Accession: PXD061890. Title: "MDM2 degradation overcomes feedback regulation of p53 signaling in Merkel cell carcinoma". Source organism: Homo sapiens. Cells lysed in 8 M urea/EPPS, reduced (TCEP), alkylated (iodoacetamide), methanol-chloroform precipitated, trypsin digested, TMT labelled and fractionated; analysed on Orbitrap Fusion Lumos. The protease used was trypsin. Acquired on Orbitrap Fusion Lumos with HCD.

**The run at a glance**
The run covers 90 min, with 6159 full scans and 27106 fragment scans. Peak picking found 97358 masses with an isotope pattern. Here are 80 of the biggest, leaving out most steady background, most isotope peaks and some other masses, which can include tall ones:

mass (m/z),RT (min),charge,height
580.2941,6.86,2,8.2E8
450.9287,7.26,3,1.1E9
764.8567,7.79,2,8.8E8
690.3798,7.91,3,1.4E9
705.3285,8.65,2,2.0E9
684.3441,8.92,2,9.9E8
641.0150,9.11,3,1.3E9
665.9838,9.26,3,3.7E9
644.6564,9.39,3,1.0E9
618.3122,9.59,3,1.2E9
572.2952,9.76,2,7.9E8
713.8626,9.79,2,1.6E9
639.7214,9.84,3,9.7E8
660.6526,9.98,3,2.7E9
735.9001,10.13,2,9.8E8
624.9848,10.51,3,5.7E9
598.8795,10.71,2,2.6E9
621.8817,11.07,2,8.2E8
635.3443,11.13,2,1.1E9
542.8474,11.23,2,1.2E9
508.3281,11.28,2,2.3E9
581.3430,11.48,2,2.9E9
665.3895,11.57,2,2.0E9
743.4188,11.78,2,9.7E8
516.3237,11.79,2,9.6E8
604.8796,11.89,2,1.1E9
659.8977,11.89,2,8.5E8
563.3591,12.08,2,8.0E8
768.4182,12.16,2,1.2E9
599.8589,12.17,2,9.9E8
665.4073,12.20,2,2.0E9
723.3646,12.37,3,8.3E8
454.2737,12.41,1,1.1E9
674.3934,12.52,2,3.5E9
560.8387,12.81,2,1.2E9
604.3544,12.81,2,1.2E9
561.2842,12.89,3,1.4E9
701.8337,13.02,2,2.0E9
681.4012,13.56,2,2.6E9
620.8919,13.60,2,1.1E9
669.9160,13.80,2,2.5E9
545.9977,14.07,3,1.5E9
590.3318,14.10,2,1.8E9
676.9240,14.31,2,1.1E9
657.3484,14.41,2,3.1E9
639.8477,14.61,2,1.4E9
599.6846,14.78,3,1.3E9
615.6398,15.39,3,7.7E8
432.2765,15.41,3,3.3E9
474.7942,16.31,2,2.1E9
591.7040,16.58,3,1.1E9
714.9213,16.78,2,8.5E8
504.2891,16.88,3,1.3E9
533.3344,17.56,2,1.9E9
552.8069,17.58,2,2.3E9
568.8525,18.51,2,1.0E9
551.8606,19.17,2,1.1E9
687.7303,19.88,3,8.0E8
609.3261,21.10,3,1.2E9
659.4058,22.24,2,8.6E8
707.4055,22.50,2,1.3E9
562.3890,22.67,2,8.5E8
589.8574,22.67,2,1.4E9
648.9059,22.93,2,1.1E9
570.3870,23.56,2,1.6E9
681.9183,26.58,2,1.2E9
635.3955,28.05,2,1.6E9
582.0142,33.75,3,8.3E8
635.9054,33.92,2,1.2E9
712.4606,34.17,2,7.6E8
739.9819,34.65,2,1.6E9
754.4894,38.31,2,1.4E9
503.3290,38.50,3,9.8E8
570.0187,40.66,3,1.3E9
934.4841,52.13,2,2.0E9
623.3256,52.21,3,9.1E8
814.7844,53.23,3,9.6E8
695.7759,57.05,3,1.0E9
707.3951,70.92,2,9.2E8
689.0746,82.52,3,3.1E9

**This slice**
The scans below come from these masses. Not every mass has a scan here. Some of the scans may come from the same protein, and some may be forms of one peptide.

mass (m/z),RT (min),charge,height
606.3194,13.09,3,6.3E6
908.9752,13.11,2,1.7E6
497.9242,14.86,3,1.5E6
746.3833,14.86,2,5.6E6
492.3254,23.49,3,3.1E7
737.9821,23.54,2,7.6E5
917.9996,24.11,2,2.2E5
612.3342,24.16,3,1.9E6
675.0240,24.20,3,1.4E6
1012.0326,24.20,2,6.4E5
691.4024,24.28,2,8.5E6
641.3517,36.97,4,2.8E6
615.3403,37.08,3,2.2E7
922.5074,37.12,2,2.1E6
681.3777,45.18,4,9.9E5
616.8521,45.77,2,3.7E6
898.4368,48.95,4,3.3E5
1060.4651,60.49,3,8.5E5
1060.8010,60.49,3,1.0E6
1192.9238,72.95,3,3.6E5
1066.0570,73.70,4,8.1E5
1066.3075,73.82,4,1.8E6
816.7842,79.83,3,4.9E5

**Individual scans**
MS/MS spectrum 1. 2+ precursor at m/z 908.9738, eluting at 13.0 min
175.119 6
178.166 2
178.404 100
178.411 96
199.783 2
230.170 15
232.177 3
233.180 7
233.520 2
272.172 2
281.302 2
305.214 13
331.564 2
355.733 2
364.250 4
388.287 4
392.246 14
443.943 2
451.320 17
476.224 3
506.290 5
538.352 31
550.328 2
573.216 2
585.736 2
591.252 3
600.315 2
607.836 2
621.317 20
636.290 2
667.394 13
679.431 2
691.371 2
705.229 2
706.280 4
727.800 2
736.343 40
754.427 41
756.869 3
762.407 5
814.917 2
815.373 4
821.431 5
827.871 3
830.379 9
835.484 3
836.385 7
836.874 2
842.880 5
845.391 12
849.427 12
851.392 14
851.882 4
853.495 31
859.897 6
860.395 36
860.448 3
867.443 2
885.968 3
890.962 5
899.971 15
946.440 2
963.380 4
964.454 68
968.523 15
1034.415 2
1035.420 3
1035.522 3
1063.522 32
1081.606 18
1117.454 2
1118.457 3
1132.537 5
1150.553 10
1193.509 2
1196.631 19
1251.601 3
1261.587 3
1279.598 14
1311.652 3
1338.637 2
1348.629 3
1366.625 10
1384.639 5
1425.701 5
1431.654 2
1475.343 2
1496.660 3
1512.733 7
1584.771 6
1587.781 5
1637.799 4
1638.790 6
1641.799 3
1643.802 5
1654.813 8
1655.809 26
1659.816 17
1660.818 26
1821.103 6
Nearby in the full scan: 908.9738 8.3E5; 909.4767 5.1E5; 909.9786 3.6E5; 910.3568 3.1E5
Suggested sequence: [TMTpro]-SNDDLDVSESK[TMTpro]
Reliability: secure
Lower-ranked matches: none
Protein: NAD-dependent protein deacetylase sirtuin-1 (SIRT1, Q96EB6)
Matched peaks:
m/z 451.320: y1
m/z 538.352: y2
m/z 667.394: y3
m/z 754.427: y4
m/z 853.495: y5
m/z 968.523: y6
m/z 1081.606: y7
m/z 1196.631: y8
m/z 1311.652: y9
m/z 1425.701: y10
m/z 392.246: b1
m/z 506.290: b2
m/z 621.317: b3
m/z 736.343: b4
m/z 849.427: b5
m/z 964.454: b6
m/z 1063.522: b7
m/z 1150.553: b8
m/z 1279.598: b9
m/z 1366.625: b10
m/z 835.484: y5-H2O
m/z 946.440: b6-H2O
m/z 1132.537: b8-H2O
m/z 1261.587: b9-H2O
m/z 1348.629: b10-H2O
m/z 364.250: a1
m/z 821.431: a5
m/z 1035.522: a7
m/z 1251.601: a9
m/z 1338.637: a10
m/z 899.971: p-H2O^2
m/z 305.214: whole tag

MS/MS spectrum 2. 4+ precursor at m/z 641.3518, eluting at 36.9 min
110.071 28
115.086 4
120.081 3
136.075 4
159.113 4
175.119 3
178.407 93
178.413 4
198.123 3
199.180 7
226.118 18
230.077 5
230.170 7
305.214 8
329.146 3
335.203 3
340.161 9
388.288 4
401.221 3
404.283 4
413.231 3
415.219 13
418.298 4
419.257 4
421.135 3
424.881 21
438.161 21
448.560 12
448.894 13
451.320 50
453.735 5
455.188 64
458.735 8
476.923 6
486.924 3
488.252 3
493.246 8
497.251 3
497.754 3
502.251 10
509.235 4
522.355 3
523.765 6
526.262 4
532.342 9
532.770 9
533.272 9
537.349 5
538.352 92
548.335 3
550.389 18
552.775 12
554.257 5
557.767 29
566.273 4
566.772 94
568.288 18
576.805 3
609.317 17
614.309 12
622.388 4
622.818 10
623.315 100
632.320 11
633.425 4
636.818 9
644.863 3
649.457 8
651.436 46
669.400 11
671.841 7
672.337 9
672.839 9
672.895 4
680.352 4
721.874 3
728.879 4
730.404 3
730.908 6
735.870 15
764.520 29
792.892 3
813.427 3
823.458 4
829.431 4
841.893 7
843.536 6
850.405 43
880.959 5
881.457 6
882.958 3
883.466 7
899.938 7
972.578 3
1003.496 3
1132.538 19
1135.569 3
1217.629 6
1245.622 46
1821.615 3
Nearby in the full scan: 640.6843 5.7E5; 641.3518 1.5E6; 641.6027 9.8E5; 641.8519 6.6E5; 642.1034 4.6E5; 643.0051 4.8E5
Suggested sequence: [TMTpro]-NLHC[Carbamidomethyl]SSELPQNDVLLSK[TMTpro]
Reliability: secure
Lower-ranked matches: none
Protein: Protein TASOR 2 (TASOR2, Q5VWN6)
Matched peaks:
m/z 451.320: y1
m/z 538.352: y2
m/z 651.436: y3
m/z 764.520: y4
m/z 419.257: b1
m/z 532.342: b2
m/z 669.400: b3
m/z 335.203: b3^2
m/z 829.431: b4
m/z 415.219: b4^2
m/z 458.735: b5^2
m/z 1003.496: b6
m/z 502.251: b6^2
m/z 1132.538: b7
m/z 566.772: b7^2
m/z 1245.622: b8
m/z 623.315: b8^2
m/z 671.841: b9^2
m/z 735.870: b10^2
m/z 792.892: b11^2
m/z 850.405: b12^2
m/z 899.938: b13^2
m/z 633.425: y3-H2O
m/z 493.246: b6-H2O^2
m/z 557.767: b7-H2O^2
m/z 614.309: b8-H2O^2
m/z 841.893: b12-NH3^2
m/z 1217.629: a8
m/z 198.123: int. PQ-CO
m/z 226.118: int. PQ
m/z 230.077: int. ND
m/z 329.146: int. NDV
m/z 340.161: int. PQN
m/z 455.188: int. PQND
m/z 554.257: int. PQNDV
m/z 110.071: immonium H
m/z 305.214: whole tag
m/z 672.337: b9^2 isotope
m/z 672.839: b9^2 2nd isotope

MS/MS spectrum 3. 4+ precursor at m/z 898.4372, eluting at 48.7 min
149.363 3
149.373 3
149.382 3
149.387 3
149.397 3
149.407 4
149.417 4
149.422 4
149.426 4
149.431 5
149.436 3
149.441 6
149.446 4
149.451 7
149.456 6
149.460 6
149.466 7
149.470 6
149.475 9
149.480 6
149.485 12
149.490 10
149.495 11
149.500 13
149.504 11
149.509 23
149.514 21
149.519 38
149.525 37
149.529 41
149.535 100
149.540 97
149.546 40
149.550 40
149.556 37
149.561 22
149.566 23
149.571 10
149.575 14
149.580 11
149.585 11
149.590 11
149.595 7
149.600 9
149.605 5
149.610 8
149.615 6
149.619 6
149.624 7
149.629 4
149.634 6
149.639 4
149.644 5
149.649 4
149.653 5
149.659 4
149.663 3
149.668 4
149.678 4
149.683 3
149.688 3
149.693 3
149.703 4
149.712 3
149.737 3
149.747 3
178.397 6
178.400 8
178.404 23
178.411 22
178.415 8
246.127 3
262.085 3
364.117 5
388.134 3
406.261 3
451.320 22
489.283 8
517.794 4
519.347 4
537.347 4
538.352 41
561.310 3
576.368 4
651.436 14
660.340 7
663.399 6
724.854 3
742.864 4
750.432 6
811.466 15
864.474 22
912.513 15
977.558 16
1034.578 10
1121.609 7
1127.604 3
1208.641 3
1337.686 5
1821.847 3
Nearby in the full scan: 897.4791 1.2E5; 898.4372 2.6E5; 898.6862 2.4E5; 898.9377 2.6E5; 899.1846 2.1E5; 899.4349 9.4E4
Suggested sequence: [TMTpro]-TLGSSNLGSSEM[Oxidation]LLSEM[Oxidation]TC[Carbamidomethyl]ESQTC[Carbamidomethyl]LSK[TMTpro]
Reliability: secure
Lower-ranked matches: none
Protein: NEDD4-binding protein 2 (N4BP2, Q86UW6)
Matched peaks:
m/z 451.320: y1
m/z 538.352: y2
m/z 651.436: y3
m/z 811.466: y4
m/z 912.513: y5
m/z 1127.604: y7
m/z 406.261: b1
m/z 519.347: b2
m/z 576.368: b3
m/z 663.399: b4
m/z 750.432: b5
m/z 864.474: b6
m/z 977.558: b7
m/z 1034.578: b8
m/z 1121.609: b9
m/z 1208.641: b10
m/z 1337.686: b11

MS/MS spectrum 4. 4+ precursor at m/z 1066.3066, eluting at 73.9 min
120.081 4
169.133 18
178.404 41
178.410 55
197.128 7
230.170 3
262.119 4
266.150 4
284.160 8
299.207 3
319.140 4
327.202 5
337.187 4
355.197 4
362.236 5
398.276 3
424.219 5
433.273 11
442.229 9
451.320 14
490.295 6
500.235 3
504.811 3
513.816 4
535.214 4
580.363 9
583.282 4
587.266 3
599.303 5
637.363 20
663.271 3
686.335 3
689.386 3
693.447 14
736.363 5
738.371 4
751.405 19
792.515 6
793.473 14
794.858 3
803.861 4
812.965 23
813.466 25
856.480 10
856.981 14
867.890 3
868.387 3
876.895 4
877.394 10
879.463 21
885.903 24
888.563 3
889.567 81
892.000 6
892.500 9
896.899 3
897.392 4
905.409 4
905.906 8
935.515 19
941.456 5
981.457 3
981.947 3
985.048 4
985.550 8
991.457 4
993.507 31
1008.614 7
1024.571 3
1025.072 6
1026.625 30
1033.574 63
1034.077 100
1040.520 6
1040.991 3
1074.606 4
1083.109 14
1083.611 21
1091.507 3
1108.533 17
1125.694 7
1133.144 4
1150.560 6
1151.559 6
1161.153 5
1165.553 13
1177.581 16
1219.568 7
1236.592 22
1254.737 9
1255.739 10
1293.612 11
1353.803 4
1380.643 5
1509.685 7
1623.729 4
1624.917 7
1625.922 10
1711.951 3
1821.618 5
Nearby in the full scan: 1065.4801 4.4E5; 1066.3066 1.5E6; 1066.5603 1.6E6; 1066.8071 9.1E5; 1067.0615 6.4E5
Suggested sequence: [TMTpro]-GAGFNQNN[Deamidated]GAGSENFGLGVVPVSASPSSVEVHPVLEK[TMTpro] selected as M+1
Reliability: probable
Lower-ranked matches: none
Protein: YTH domain-containing family protein 3 (YTHDF3, Q7Z739)
Matched peaks:
m/z 451.320: y1
m/z 580.363: y2
m/z 693.447: y3
m/z 792.515: y4
m/z 889.567: y5
m/z 1026.625: y6
m/z 513.816: y6^2
m/z 1125.694: y7
m/z 1254.737: y8
m/z 1353.803: y9
m/z 1624.917: y12
m/z 812.965: y12^2
m/z 1711.951: y13
m/z 856.480: y13^2
m/z 892.000: y14^2
m/z 935.515: y15^2
m/z 985.048: y16^2
m/z 1033.574: y17^2
m/z 689.386: y17^3
m/z 1083.109: y18^2
m/z 1161.153: y20^2
m/z 362.236: b1
m/z 433.273: b2
m/z 490.295: b3
m/z 637.363: b4
m/z 751.405: b5
m/z 879.463: b6
m/z 993.507: b7
m/z 1108.533: b8
m/z 1165.553: b9
m/z 1236.592: b10
m/z 1293.612: b11
m/z 1380.643: b12
m/z 1509.685: b13
m/z 1623.729: b14
m/z 1008.614: y6-H2O
m/z 504.811: y6-H2O^2
m/z 1024.571: y17-H2O^2
m/z 1091.507: b8-NH3
m/z 1219.568: b10-NH3
m/z 169.133: int. VP-CO
m/z 197.128: int. VP
m/z 262.119: int. FN
m/z 266.150: int. PVS-H2O
m/z 284.160: int. PVS
m/z 319.140: int. GFN
m/z 327.202: int. GLGV
m/z 355.197: int. PVSA
m/z 442.229: int. PVSAS
m/z 500.235: int. PSSVE
m/z 599.303: int. PSSVEV
m/z 120.081: immonium F
m/z 813.466: y12^2 isotope
m/z 856.981: y13^2 isotope
m/z 892.500: y14^2 isotope
m/z 985.550: y16^2 isotope
m/z 1025.072: y17-H2O^2 isotope
m/z 1034.077: y17^2 isotope
m/z 1083.611: y18^2 isotope
m/z 1255.739: y8 isotope
m/z 1625.922: y12 isotope

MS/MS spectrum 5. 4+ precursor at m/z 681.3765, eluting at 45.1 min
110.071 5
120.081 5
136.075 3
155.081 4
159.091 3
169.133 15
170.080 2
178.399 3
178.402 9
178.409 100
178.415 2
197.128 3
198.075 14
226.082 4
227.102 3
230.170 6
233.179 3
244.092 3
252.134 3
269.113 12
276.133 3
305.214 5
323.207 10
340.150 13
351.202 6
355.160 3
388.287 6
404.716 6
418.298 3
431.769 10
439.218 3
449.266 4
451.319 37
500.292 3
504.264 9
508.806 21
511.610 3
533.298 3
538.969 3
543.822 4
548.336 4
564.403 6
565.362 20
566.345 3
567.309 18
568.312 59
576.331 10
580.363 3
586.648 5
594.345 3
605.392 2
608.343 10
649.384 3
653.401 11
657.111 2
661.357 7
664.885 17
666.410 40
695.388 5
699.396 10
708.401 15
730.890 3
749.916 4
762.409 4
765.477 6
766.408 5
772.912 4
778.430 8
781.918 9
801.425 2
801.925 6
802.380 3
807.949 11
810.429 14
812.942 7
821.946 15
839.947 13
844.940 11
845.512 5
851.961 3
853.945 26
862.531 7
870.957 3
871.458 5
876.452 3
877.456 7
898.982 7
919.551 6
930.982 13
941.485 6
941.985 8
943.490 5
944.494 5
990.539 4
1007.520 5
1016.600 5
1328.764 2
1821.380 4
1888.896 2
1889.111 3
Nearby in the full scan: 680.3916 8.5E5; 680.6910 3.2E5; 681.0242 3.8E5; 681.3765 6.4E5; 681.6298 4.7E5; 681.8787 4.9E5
Suggested sequence: [TMTpro]-TRPWLQELSM[Oxidation]GSPGPVTNK[TMTpro]
Reliability: secure
Lower-ranked matches: none
Protein: Isoform 2 of AP-4 complex accessory subunit Tepsin (TEPSIN, Q96N21-2) (or a close relative)
Matched peaks:
m/z 451.319: y1
m/z 565.362: y2
m/z 666.410: y3
m/z 765.477: y4
m/z 862.531: y5
m/z 431.769: y5^2
m/z 919.551: y6
m/z 1016.600: y7
m/z 508.806: y7^2
m/z 543.822: b6^2
m/z 608.343: b7^2
m/z 1328.764: b8
m/z 664.885: b8^2
m/z 708.401: b9^2
m/z 781.918: b10^2
m/z 810.429: b11^2
m/z 853.945: b12^2
m/z 930.982: b14^2
m/z 548.336: y2-NH3
m/z 649.384: y3-NH3
m/z 500.292: y7-NH3^2
m/z 699.396: b9-H2O^2
m/z 772.912: b10-H2O^2
m/z 801.425: b11-H2O^2
m/z 844.940: b12-H2O^2
m/z 252.134: int. PGP
m/z 351.202: int. PGPV
m/z 159.091: immonium W
m/z 305.214: whole tag

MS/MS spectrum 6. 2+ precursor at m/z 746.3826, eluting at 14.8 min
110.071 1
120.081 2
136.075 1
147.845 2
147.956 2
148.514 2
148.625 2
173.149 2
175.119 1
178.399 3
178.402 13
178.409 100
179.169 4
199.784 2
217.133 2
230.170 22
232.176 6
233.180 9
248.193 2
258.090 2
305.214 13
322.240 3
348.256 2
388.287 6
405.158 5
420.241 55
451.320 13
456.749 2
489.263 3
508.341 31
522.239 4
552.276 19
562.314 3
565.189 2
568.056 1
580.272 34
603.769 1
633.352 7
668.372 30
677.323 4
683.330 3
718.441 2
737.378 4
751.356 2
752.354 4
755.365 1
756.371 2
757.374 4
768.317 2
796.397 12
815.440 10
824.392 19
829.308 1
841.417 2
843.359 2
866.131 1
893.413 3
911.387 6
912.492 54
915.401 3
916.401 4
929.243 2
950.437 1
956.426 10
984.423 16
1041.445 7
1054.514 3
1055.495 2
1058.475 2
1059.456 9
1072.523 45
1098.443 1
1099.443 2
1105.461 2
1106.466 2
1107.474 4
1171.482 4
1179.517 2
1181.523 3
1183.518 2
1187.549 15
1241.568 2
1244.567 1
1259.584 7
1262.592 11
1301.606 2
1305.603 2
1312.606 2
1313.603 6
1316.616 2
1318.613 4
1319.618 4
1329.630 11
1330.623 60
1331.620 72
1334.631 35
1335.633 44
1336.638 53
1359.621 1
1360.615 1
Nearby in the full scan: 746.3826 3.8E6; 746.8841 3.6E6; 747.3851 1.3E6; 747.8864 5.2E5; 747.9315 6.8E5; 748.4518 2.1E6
Suggested sequence: [TMTpro]-DC[Carbamidomethyl]PFC[Carbamidomethyl]GK[TMTpro]
Reliability: secure
Lower-ranked matches: none
Protein: Zinc finger protein 219 (ZNF219, Q9P2Y4)
Matched peaks:
m/z 451.320: y1
m/z 508.341: y2
m/z 668.372: y3
m/z 815.440: y4
m/z 912.492: y5
m/z 456.749: y5^2
m/z 1072.523: y6
m/z 420.241: b1
m/z 580.272: b2
m/z 677.323: b3
m/z 824.392: b4
m/z 984.423: b5
m/z 1041.445: b6
m/z 1055.495: y6-NH3
m/z 552.276: a2
m/z 796.397: a4
m/z 956.426: a5
m/z 737.378: p-H2O^2
m/z 405.158: int. C[Carbamidomethyl]PF
m/z 565.189: int. C[Carbamidomethyl]PFC[Carbamidomethyl]
m/z 120.081: immonium F
m/z 305.214: whole tag

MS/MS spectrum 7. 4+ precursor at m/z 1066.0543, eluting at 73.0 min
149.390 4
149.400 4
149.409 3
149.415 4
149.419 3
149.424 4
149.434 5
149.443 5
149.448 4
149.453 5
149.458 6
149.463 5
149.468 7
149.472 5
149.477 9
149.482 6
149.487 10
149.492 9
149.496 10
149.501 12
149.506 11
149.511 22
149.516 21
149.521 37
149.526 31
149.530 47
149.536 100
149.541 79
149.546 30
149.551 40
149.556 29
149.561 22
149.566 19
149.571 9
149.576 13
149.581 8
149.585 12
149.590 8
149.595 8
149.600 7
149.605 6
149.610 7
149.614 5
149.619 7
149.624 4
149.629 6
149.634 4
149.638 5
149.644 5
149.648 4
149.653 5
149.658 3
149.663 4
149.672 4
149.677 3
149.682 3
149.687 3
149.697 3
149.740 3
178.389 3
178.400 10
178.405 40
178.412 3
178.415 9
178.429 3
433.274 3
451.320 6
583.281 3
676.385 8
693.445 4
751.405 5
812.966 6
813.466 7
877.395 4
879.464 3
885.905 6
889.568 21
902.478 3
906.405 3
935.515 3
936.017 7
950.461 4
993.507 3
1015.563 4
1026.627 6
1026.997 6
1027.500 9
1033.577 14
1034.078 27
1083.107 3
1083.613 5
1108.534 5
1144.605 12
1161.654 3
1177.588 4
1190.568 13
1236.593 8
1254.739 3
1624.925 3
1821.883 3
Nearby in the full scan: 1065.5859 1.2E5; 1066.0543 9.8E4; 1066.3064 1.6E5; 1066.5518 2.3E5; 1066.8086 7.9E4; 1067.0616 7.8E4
Suggested sequence: [TMTpro]-GAGFNQNN[Deamidated]GAGSENFGLGVVPVSASPSSVEVHPVLEK[TMTpro]
Reliability: probable
Lower-ranked matches: none
Protein: YTH domain-containing family protein 3 (YTHDF3, Q7Z739)
Matched peaks:
m/z 451.320: y1
m/z 693.445: y3
m/z 889.568: y5
m/z 1026.627: y6
m/z 1254.739: y8
m/z 1624.925: y12
m/z 812.966: y12^2
m/z 935.515: y15^2
m/z 1033.577: y17^2
m/z 1083.107: y18^2
m/z 433.274: b2
m/z 751.405: b5
m/z 879.464: b6
m/z 993.507: b7
m/z 1108.534: b8
m/z 1236.593: b10
m/z 813.466: y12^2 isotope
m/z 1034.078: y17^2 isotope
m/z 1083.613: y18^2 isotope

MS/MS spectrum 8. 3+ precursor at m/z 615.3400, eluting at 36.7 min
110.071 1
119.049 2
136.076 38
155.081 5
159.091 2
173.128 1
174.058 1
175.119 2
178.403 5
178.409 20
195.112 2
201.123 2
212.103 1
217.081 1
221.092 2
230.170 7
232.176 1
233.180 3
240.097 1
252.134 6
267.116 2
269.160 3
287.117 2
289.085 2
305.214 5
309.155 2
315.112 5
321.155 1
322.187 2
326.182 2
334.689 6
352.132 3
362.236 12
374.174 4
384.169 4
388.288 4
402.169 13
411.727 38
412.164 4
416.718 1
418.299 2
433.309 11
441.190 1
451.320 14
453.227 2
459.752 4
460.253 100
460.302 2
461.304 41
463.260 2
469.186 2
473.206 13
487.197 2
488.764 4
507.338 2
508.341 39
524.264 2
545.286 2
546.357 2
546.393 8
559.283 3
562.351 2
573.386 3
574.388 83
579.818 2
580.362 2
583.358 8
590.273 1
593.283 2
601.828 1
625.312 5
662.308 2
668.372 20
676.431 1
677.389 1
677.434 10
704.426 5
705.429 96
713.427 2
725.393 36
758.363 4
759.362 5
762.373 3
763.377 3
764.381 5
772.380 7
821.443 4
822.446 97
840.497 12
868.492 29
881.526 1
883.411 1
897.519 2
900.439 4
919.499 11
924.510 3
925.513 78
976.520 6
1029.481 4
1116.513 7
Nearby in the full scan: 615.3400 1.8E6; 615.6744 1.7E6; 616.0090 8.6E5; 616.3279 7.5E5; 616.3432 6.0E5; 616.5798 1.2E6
Suggested sequence: [TMTpro]-GVLMYGPPGC[Carbamidomethyl]GK[TMTpro]
Reliability: secure
Lower-ranked matches: none
Protein: 26S proteasome regulatory subunit 6B (PSMC4, P43686)
Matched peaks:
m/z 451.320: y1
m/z 508.341: y2
m/z 668.372: y3
m/z 334.689: y3^2
m/z 725.393: y4
m/z 822.446: y5
m/z 411.727: y5^2
m/z 919.499: y6
m/z 460.253: y6^2
m/z 976.520: y7
m/z 488.764: y7^2
m/z 362.236: b1
m/z 461.304: b2
m/z 574.388: b3
m/z 705.429: b4
m/z 868.492: b5
m/z 925.513: b6
m/z 433.309: a2
m/z 546.393: a3
m/z 677.434: a4
m/z 840.497: a5
m/z 897.519: a6
m/z 155.081: int. GP
m/z 195.112: int. PP
m/z 221.092: int. YG
m/z 252.134: int. GPP
m/z 309.155: int. GPPG
m/z 315.112: int. PGC[Carbamidomethyl]
m/z 352.132: int. MYG
m/z 412.164: int. PPGC[Carbamidomethyl]
m/z 469.186: int. PPGC[Carbamidomethyl]G
m/z 136.076: immonium Y
m/z 305.214: whole tag

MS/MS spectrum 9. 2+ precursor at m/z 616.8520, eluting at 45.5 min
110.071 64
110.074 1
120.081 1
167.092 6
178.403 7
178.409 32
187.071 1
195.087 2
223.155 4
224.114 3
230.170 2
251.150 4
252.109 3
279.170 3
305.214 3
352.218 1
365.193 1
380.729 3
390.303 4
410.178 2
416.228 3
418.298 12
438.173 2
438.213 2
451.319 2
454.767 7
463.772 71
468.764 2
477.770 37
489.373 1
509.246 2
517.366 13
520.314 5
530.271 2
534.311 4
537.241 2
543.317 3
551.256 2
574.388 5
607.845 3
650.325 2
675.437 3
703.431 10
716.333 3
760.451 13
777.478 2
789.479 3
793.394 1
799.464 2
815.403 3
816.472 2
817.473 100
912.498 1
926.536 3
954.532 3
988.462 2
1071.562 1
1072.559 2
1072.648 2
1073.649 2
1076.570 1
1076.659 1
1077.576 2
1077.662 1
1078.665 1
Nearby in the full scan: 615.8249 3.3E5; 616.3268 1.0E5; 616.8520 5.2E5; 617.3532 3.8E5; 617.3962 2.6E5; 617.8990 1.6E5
Suggested sequence: [TMTpro]-LVGEGGHLF
Reliability: secure
Lower-ranked matches: none
Protein: Ribosomal oxygenase 1 (RIOX1, Q9H6W3)
Matched peaks:
m/z 279.170: y2
m/z 416.228: y3
m/z 530.271: y5
m/z 716.333: y7
m/z 815.403: y8
m/z 418.298: b1
m/z 517.366: b2
m/z 574.388: b3
m/z 703.431: b4
m/z 760.451: b5
m/z 817.473: b6
m/z 954.532: b7
m/z 477.770: b7^2
m/z 534.311: b8^2
m/z 799.464: b6-H2O
m/z 468.764: b7-H2O^2
m/z 390.303: a1
m/z 489.373: a2
m/z 675.437: a4
m/z 789.479: a6
m/z 926.536: a7
m/z 607.845: p-H2O^2
m/z 167.092: int. GH-CO
m/z 187.071: int. GE
m/z 195.087: int. GH
m/z 223.155: int. HL-CO
m/z 251.150: int. HL
m/z 252.109: int. GGH
m/z 365.193: int. GGHL
m/z 110.071: immonium H
m/z 120.081: immonium F
m/z 305.214: whole tag

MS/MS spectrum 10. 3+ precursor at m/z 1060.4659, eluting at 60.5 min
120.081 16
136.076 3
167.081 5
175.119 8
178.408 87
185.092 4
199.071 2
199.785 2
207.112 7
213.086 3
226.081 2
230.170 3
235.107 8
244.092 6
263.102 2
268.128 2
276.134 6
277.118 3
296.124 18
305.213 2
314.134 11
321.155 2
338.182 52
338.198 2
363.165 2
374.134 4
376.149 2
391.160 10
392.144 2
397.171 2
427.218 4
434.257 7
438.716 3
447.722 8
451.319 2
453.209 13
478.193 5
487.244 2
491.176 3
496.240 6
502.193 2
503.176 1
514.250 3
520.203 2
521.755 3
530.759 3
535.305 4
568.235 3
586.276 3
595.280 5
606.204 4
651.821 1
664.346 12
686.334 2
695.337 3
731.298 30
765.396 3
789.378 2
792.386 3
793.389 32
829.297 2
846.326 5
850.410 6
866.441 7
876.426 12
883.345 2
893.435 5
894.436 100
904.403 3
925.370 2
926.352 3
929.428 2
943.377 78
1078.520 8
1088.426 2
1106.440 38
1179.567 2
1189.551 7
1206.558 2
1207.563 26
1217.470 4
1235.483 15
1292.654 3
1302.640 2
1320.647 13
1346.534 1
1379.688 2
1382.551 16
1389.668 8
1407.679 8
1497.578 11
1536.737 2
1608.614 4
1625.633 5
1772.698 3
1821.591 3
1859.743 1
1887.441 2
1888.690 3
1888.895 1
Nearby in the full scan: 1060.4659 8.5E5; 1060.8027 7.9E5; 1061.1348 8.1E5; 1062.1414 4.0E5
Suggested sequence: [TMTpro]-ETEETPSELSFQDFEYPDYDDYR
Reliability: secure
Lower-ranked matches: none
Protein: NEDD4-binding protein 2 (N4BP2, Q86UW6)
Matched peaks:
m/z 175.119: y1
m/z 338.182: y2
m/z 453.209: y3
m/z 568.235: y4
m/z 731.298: y5
m/z 846.326: y6
m/z 943.377: y7
m/z 1106.440: y8
m/z 1235.483: y9
m/z 1382.551: y10
m/z 1497.578: y11
m/z 1625.633: y12
m/z 1772.698: y13
m/z 1859.743: y14
m/z 434.257: b1
m/z 535.305: b2
m/z 664.346: b3
m/z 793.389: b4
m/z 894.436: b5
m/z 1078.520: b7
m/z 1207.563: b8
m/z 1320.647: b9
m/z 1407.679: b10
m/z 321.155: y2-NH3
m/z 829.297: y6-NH3
m/z 925.370: y7-H2O
m/z 926.352: y7-NH3
m/z 1088.426: y8-H2O
m/z 1217.470: y9-H2O
m/z 1608.614: y12-NH3
m/z 876.426: b5-H2O
m/z 1189.551: b8-H2O
m/z 1302.640: b9-H2O
m/z 1389.668: b10-H2O
m/z 1536.737: b11-H2O
m/z 765.396: a4
m/z 866.441: a5
m/z 1179.567: a8
m/z 1292.654: a9
m/z 1379.688: a10
m/z 167.081: int. PS-H2O
m/z 185.092: int. PS
m/z 207.112: int. SF-CO
m/z 213.086: int. PD
m/z 235.107: int. SF
m/z 244.092: int. QD
m/z 263.102: int. DF
m/z 276.134: int. FQ
m/z 277.118: int. FE
m/z 296.124: int. PSE-H2O
m/z 314.134: int. PSE
m/z 363.165: int. SFQ
m/z 374.134: int. DFE-H2O
m/z 376.149: int. YPD
m/z 391.160: int. FQD
m/z 392.144: int. DFE
m/z 427.218: int. PSEL
m/z 478.193: int. SFQD
m/z 491.176: int. PDYD
m/z 514.250: int. PSELS
m/z 520.203: int. QDFE
m/z 606.204: int. PDYDD
m/z 120.081: immonium F
m/z 136.076: immonium Y
m/z 305.213: whole tag

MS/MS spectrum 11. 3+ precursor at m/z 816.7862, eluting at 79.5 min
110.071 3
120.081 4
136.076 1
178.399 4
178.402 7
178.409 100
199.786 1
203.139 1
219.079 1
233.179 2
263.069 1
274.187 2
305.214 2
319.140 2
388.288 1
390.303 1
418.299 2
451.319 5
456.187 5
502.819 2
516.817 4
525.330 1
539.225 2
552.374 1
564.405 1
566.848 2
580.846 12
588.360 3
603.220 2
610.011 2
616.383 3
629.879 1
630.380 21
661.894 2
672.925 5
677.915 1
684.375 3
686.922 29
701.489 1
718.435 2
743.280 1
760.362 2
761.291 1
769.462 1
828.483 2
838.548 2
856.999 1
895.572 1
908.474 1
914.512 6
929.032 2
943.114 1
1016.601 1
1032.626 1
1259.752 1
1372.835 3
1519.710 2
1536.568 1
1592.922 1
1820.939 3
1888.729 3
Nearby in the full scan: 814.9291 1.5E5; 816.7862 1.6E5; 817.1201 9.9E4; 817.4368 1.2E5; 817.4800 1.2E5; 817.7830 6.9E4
Suggested sequence: [TMTpro]-IGLIHGHQVIPWGDM[Oxidation]ASLAL
Reliability: secure
Lower-ranked matches: none
Protein: Vacuolar protein sorting-associated protein 29 (VPS29, Q9UBQ0)
Matched peaks:
m/z 203.139: y2
m/z 418.299: b1
m/z 701.489: b4
m/z 838.548: b5
m/z 895.572: b6
m/z 1032.626: b7
m/z 516.817: b7^2
m/z 580.846: b8^2
m/z 1259.752: b9
m/z 630.380: b9^2
m/z 1372.835: b10
m/z 686.922: b10^2
m/z 828.483: b12^2
m/z 856.999: b13^2
m/z 914.512: b14^2
m/z 677.915: b10-H2O^2
m/z 390.303: a1
m/z 456.187: int. PWGD
m/z 603.220: int. PWGDM[Oxidation]
m/z 110.071: immonium H
m/z 305.214: whole tag

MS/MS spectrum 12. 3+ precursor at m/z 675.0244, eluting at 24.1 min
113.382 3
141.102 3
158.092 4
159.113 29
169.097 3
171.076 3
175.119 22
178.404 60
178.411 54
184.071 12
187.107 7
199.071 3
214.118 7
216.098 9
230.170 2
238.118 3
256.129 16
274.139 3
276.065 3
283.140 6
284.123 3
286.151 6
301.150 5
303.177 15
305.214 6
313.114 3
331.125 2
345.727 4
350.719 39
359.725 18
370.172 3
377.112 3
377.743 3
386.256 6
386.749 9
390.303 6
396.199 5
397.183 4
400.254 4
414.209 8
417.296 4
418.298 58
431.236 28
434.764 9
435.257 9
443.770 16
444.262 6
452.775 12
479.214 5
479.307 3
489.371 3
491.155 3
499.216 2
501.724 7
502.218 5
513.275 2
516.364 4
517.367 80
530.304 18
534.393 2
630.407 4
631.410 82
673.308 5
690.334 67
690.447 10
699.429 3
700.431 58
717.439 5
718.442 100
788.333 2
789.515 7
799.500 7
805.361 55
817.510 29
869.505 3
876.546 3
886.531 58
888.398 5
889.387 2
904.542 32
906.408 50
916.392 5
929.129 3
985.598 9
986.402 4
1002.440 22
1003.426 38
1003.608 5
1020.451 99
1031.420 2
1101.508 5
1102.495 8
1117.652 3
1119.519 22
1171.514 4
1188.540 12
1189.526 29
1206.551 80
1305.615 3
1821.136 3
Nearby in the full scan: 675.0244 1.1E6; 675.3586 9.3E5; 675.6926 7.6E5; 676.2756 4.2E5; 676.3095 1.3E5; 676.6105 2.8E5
Suggested sequence: [TMTpro]-LVNSVSVNTDC[Carbamidomethyl]VQQR
Reliability: secure
Lower-ranked matches: none
Protein: NEDD4-binding protein 2 (N4BP2, Q86UW6)
Matched peaks:
m/z 175.119: y1
m/z 303.177: y2
m/z 431.236: y3
m/z 530.304: y4
m/z 690.334: y5
m/z 805.361: y6
m/z 906.408: y7
m/z 1020.451: y8
m/z 1119.519: y9
m/z 1206.551: y10
m/z 1305.615: y11
m/z 418.298: b1
m/z 517.367: b2
m/z 631.410: b3
m/z 718.442: b4
m/z 817.510: b5
m/z 904.542: b6
m/z 1003.608: b7
m/z 1117.652: b8
m/z 158.092: y1-NH3
m/z 286.151: y2-NH3
m/z 414.209: y3-NH3
m/z 513.275: y4-NH3
m/z 673.308: y5-NH3
m/z 788.333: y6-NH3
m/z 888.398: y7-H2O
m/z 889.387: y7-NH3
m/z 1002.440: y8-H2O
m/z 1003.426: y8-NH3
m/z 501.724: y8-H2O^2
m/z 502.218: y8-NH3^2
m/z 1101.508: y9-H2O
m/z 1102.495: y9-NH3
m/z 1188.540: y10-H2O
m/z 1189.526: y10-NH3
m/z 700.431: b4-H2O
m/z 799.500: b5-H2O
m/z 886.531: b6-H2O
m/z 985.598: b7-H2O
m/z 390.303: a1
m/z 489.371: a2
m/z 690.447: a4
m/z 789.515: a5
m/z 876.546: a6
m/z 159.113: int. SV-CO
m/z 169.097: int. SV-H2O
m/z 187.107: int. SV
m/z 214.118: int. VN
m/z 216.098: int. NT
m/z 256.129: int. SVS-H2O
m/z 274.139: int. SVS
m/z 276.065: int. DC[Carbamidomethyl]
m/z 283.140: int. VNS-H2O
m/z 301.150: int. VNS
m/z 313.114: int. NTD-H2O
m/z 331.125: int. NTD
m/z 377.112: int. TDC[Carbamidomethyl]
m/z 491.155: int. NTDC[Carbamidomethyl]
m/z 305.214: whole tag

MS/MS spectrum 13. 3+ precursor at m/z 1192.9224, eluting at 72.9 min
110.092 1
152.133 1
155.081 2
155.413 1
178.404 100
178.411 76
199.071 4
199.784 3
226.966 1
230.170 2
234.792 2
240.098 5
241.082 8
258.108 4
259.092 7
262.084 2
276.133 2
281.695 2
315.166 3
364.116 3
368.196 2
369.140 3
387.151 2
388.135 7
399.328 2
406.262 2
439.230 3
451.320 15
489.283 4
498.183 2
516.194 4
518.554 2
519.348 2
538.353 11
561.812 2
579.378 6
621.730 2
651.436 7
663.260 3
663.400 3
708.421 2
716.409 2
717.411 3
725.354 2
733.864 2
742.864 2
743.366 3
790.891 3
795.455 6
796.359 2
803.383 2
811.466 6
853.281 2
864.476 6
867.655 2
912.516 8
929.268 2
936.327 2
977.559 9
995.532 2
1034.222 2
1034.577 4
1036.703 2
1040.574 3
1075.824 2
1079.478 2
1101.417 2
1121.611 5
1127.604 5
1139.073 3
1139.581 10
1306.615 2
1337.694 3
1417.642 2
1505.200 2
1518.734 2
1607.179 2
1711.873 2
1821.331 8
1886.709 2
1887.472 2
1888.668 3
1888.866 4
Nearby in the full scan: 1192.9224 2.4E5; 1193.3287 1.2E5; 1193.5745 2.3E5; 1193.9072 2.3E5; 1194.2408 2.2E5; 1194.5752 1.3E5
Suggested sequence: [TMTpro]-TLGSSNLGSSEM[Oxidation]LLSEMTC[Carbamidomethyl]ESQTC[Carbamidomethyl]LSK[TMTpro] selected as M+2
Reliability: probable
Lower-ranked matches: none
Protein: NEDD4-binding protein 2 (N4BP2, Q86UW6)
Matched peaks:
m/z 451.320: y1
m/z 538.353: y2
m/z 651.436: y3
m/z 811.466: y4
m/z 912.516: y5
m/z 1040.574: y6
m/z 1127.604: y7
m/z 406.262: b1
m/z 519.348: b2
m/z 663.400: b4
m/z 864.476: b6
m/z 977.559: b7
m/z 1034.577: b8
m/z 1121.611: b9
m/z 1337.694: b11

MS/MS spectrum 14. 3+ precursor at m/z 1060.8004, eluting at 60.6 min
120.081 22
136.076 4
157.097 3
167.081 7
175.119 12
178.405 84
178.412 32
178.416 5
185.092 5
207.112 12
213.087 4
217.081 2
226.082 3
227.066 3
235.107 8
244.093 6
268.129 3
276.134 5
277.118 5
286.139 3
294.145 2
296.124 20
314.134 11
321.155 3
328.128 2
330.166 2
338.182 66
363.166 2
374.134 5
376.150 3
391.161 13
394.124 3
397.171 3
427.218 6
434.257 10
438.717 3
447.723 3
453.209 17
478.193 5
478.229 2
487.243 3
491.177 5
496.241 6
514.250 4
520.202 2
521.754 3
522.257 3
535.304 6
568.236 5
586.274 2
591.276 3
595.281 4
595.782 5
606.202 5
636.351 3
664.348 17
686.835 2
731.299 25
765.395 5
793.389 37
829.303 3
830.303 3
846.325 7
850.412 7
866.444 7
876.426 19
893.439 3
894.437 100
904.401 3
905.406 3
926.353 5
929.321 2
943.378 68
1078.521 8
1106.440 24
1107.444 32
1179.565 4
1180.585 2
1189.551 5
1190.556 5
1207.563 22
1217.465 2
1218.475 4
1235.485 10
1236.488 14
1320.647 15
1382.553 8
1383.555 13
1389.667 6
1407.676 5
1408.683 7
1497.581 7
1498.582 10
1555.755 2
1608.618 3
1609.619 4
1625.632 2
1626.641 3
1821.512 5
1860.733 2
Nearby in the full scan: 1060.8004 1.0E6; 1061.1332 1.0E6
Suggested sequence: [TMTpro]-ETEETPSELSFQDFEYPDYDDYR selected as M+1
Reliability: secure
Lower-ranked matches: none
Protein: NEDD4-binding protein 2 (N4BP2, Q86UW6)
Matched peaks:
m/z 175.119: y1
m/z 338.182: y2
m/z 453.209: y3
m/z 568.236: y4
m/z 731.299: y5
m/z 846.325: y6
m/z 943.378: y7
m/z 1106.440: y8
m/z 1235.485: y9
m/z 1382.553: y10
m/z 1497.581: y11
m/z 1625.632: y12
m/z 434.257: b1
m/z 535.304: b2
m/z 664.348: b3
m/z 793.389: b4
m/z 894.437: b5
m/z 1078.521: b7
m/z 1207.563: b8
m/z 1320.647: b9
m/z 1407.676: b10
m/z 321.155: y2-NH3
m/z 829.303: y6-NH3
m/z 926.353: y7-NH3
m/z 1217.465: y9-H2O
m/z 1608.618: y12-NH3
m/z 876.426: b5-H2O
m/z 1189.551: b8-H2O
m/z 1389.667: b10-H2O
m/z 636.351: a3
m/z 765.395: a4
m/z 866.444: a5
m/z 1179.565: a8
m/z 157.097: int. PS-CO
m/z 167.081: int. PS-H2O
m/z 185.092: int. PS
m/z 207.112: int. SF-CO
m/z 213.087: int. PD
m/z 217.081: int. SE
m/z 235.107: int. SF
m/z 244.093: int. QD
m/z 268.129: int. TPS-H2O
m/z 276.134: int. FQ
m/z 277.118: int. FE
m/z 286.139: int. TPS
m/z 296.124: int. PSE-H2O
m/z 314.134: int. PSE
m/z 330.166: int. SEL
m/z 363.166: int. SFQ
m/z 376.150: int. YPD
m/z 391.161: int. FQD
m/z 394.124: int. DYD
m/z 427.218: int. PSEL
m/z 478.193: int. SFQD
m/z 491.177: int. PDYD
m/z 514.250: int. PSELS
m/z 520.202: int. QDFE
m/z 606.202: int. PDYDD
m/z 120.081: immonium F
m/z 136.076: immonium Y
m/z 830.303: y6-NH3 isotope
m/z 1107.444: y8 isotope
m/z 1190.556: b8-H2O isotope
m/z 1218.475: y9-H2O isotope
m/z 1236.488: y9 isotope
m/z 1383.555: y10 isotope
m/z 1408.683: b10 isotope
m/z 1498.582: y11 isotope
m/z 1609.619: y12-NH3 isotope
m/z 1626.641: y12 isotope

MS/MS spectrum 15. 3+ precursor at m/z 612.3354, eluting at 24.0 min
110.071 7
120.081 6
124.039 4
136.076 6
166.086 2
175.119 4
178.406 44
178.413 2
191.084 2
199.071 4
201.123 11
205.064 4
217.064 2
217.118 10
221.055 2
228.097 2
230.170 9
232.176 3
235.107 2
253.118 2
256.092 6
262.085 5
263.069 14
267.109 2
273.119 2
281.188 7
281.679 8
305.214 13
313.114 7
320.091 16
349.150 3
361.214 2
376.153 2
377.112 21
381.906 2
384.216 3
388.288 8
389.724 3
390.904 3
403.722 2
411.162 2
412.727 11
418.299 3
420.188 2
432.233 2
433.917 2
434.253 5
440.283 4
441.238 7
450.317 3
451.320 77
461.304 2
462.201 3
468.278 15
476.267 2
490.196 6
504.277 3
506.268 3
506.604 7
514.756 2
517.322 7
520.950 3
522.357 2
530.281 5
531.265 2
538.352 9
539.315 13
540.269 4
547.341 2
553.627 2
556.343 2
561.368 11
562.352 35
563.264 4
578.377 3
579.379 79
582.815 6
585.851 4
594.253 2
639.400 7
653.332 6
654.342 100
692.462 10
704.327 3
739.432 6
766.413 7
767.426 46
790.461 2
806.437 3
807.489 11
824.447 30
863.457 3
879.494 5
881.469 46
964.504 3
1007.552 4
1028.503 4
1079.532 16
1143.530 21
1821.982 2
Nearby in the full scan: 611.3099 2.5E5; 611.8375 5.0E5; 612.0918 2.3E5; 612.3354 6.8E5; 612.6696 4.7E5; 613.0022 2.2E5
Suggested sequence: [TMTpro]-YADIGGM[Oxidation]DIQK[TMTpro]
Reliability: secure
Lower-ranked matches: none
Protein: 26S proteasome regulatory subunit 6B (PSMC4, P43686)
Matched peaks:
m/z 451.320: y1
m/z 579.379: y2
m/z 692.462: y3
m/z 807.489: y4
m/z 468.278: b1
m/z 539.315: b2
m/z 654.342: b3
m/z 767.426: b4
m/z 824.447: b5
m/z 881.469: b6
m/z 1028.503: b7
m/z 1143.530: b8
m/z 561.368: y2-H2O
m/z 562.352: y2-NH3
m/z 281.679: y2-NH3^2
m/z 790.461: y4-NH3
m/z 582.815: y8-NH3^2
m/z 806.437: b5-H2O
m/z 863.457: b6-H2O
m/z 964.504: b7-CH4SO
m/z 1079.532: b8-CH4SO
m/z 440.283: a1
m/z 739.432: a4
m/z 205.064: int. GM[Oxidation]
m/z 262.085: int. GGM[Oxidation]
m/z 263.069: int. M[Oxidation]D
m/z 320.091: int. GM[Oxidation]D
m/z 376.153: int. M[Oxidation]DI
m/z 377.112: int. GGM[Oxidation]D
m/z 136.076: immonium Y
m/z 305.214: whole tag

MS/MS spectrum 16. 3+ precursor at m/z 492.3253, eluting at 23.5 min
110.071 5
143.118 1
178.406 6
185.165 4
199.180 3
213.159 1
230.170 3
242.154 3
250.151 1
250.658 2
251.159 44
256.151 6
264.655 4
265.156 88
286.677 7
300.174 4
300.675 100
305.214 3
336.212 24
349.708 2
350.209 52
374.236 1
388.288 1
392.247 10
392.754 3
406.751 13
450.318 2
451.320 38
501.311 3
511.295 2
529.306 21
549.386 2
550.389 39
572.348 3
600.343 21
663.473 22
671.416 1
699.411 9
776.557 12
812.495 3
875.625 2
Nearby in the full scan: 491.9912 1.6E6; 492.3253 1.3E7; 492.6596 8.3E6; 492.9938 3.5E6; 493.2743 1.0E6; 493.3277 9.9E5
Suggested sequence: [TMTpro]-SHAVLLVK[TMTpro]
Reliability: secure
Lower-ranked matches: none
Protein: Kinesin-like protein KIF22 (KIF22, Q14807)
Matched peaks:
m/z 451.320: y1
m/z 550.389: y2
m/z 663.473: y3
m/z 776.557: y4
m/z 875.625: y5
m/z 392.247: b1
m/z 529.306: b2
m/z 265.156: b2^2
m/z 600.343: b3
m/z 300.675: b3^2
m/z 699.411: b4
m/z 350.209: b4^2
m/z 812.495: b5
m/z 406.751: b5^2
m/z 511.295: b2-H2O
m/z 256.151: b2-H2O^2
m/z 501.311: a2
m/z 572.348: a3
m/z 671.416: a4
m/z 185.165: int. VL-CO
m/z 213.159: int. VL
m/z 110.071: immonium H
m/z 305.214: whole tag

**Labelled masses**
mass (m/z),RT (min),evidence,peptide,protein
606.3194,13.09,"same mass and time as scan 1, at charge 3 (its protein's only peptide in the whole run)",[TMTpro]-SNDDLDVSESK[TMTpro],SIRT1 (rests on one peptide)
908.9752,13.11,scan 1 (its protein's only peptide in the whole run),[TMTpro]-SNDDLDVSESK[TMTpro],SIRT1 (rests on one peptide)
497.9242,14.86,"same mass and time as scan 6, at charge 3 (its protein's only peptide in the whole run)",[TMTpro]-DC[Carbamidomethyl]PFC[Carbamidomethyl]GK[TMTpro],ZNF219 (rests on one peptide)
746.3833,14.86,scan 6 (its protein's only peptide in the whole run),[TMTpro]-DC[Carbamidomethyl]PFC[Carbamidomethyl]GK[TMTpro],ZNF219 (rests on one peptide)
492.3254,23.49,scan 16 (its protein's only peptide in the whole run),[TMTpro]-SHAVLLVK[TMTpro],KIF22 (rests on one peptide)
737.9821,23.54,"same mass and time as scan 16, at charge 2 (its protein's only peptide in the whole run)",[TMTpro]-SHAVLLVK[TMTpro],KIF22 (rests on one peptide)
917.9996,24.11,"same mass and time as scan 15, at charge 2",[TMTpro]-YADIGGM[Oxidation]DIQK[TMTpro],PSMC4
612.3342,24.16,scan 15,[TMTpro]-YADIGGM[Oxidation]DIQK[TMTpro],PSMC4
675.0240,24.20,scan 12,[TMTpro]-LVNSVSVNTDC[Carbamidomethyl]VQQR,N4BP2
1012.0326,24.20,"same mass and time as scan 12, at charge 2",[TMTpro]-LVNSVSVNTDC[Carbamidomethyl]VQQR,N4BP2
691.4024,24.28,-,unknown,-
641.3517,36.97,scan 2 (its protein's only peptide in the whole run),[TMTpro]-NLHC[Carbamidomethyl]SSELPQNDVLLSK[TMTpro],TASOR2 (rests on one peptide)
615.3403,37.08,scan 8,[TMTpro]-GVLMYGPPGC[Carbamidomethyl]GK[TMTpro],PSMC4
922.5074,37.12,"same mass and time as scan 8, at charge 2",[TMTpro]-GVLMYGPPGC[Carbamidomethyl]GK[TMTpro],PSMC4
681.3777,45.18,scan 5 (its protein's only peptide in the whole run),[TMTpro]-TRPWLQELSM[Oxidation]GSPGPVTNK[TMTpro],TEPSIN (or a close relative) (rests on one peptide)
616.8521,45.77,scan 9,[TMTpro]-LVGEGGHLF,RIOX1
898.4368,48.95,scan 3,[TMTpro]-TLGSSNLGSSEM[Oxidation]LLSEM[Oxidation]TC[Carbamidomethyl]ESQTC[Carbamidomethyl]LSK[TMTpro],N4BP2
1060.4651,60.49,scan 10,[TMTpro]-ETEETPSELSFQDFEYPDYDDYR,N4BP2
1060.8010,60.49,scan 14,[TMTpro]-ETEETPSELSFQDFEYPDYDDYR selected as M+1,N4BP2
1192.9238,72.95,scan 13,[TMTpro]-TLGSSNLGSSEM[Oxidation]LLSEMTC[Carbamidomethyl]ESQTC[Carbamidomethyl]LSK[TMTpro] selected as M+2,N4BP2
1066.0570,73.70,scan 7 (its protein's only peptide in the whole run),[TMTpro]-GAGFNQNN[Deamidated]GAGSENFGLGVVPVSASPSSVEVHPVLEK[TMTpro],YTHDF3 (rests on one peptide)
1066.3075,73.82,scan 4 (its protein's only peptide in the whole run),[TMTpro]-GAGFNQNN[Deamidated]GAGSENFGLGVVPVSASPSSVEVHPVLEK[TMTpro] selected as M+1,YTHDF3 (rests on one peptide)
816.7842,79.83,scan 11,[TMTpro]-IGLIHGHQVIPWGDM[Oxidation]ASLAL,VPS29

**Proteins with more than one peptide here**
- Scans 3, 10, 12, 13 and 14: 3 peptides of NEDD4-binding protein 2 (N4BP2, Q86UW6). These scans cover residues 827-841, 940-966 and 1601-1623 of its 1770 residues.
- Scans 8 and 15: 2 peptides of 26S proteasome regulatory subunit 6B (PSMC4, P43686). These scans cover residues 164-174 and 201-212 of its 418 residues.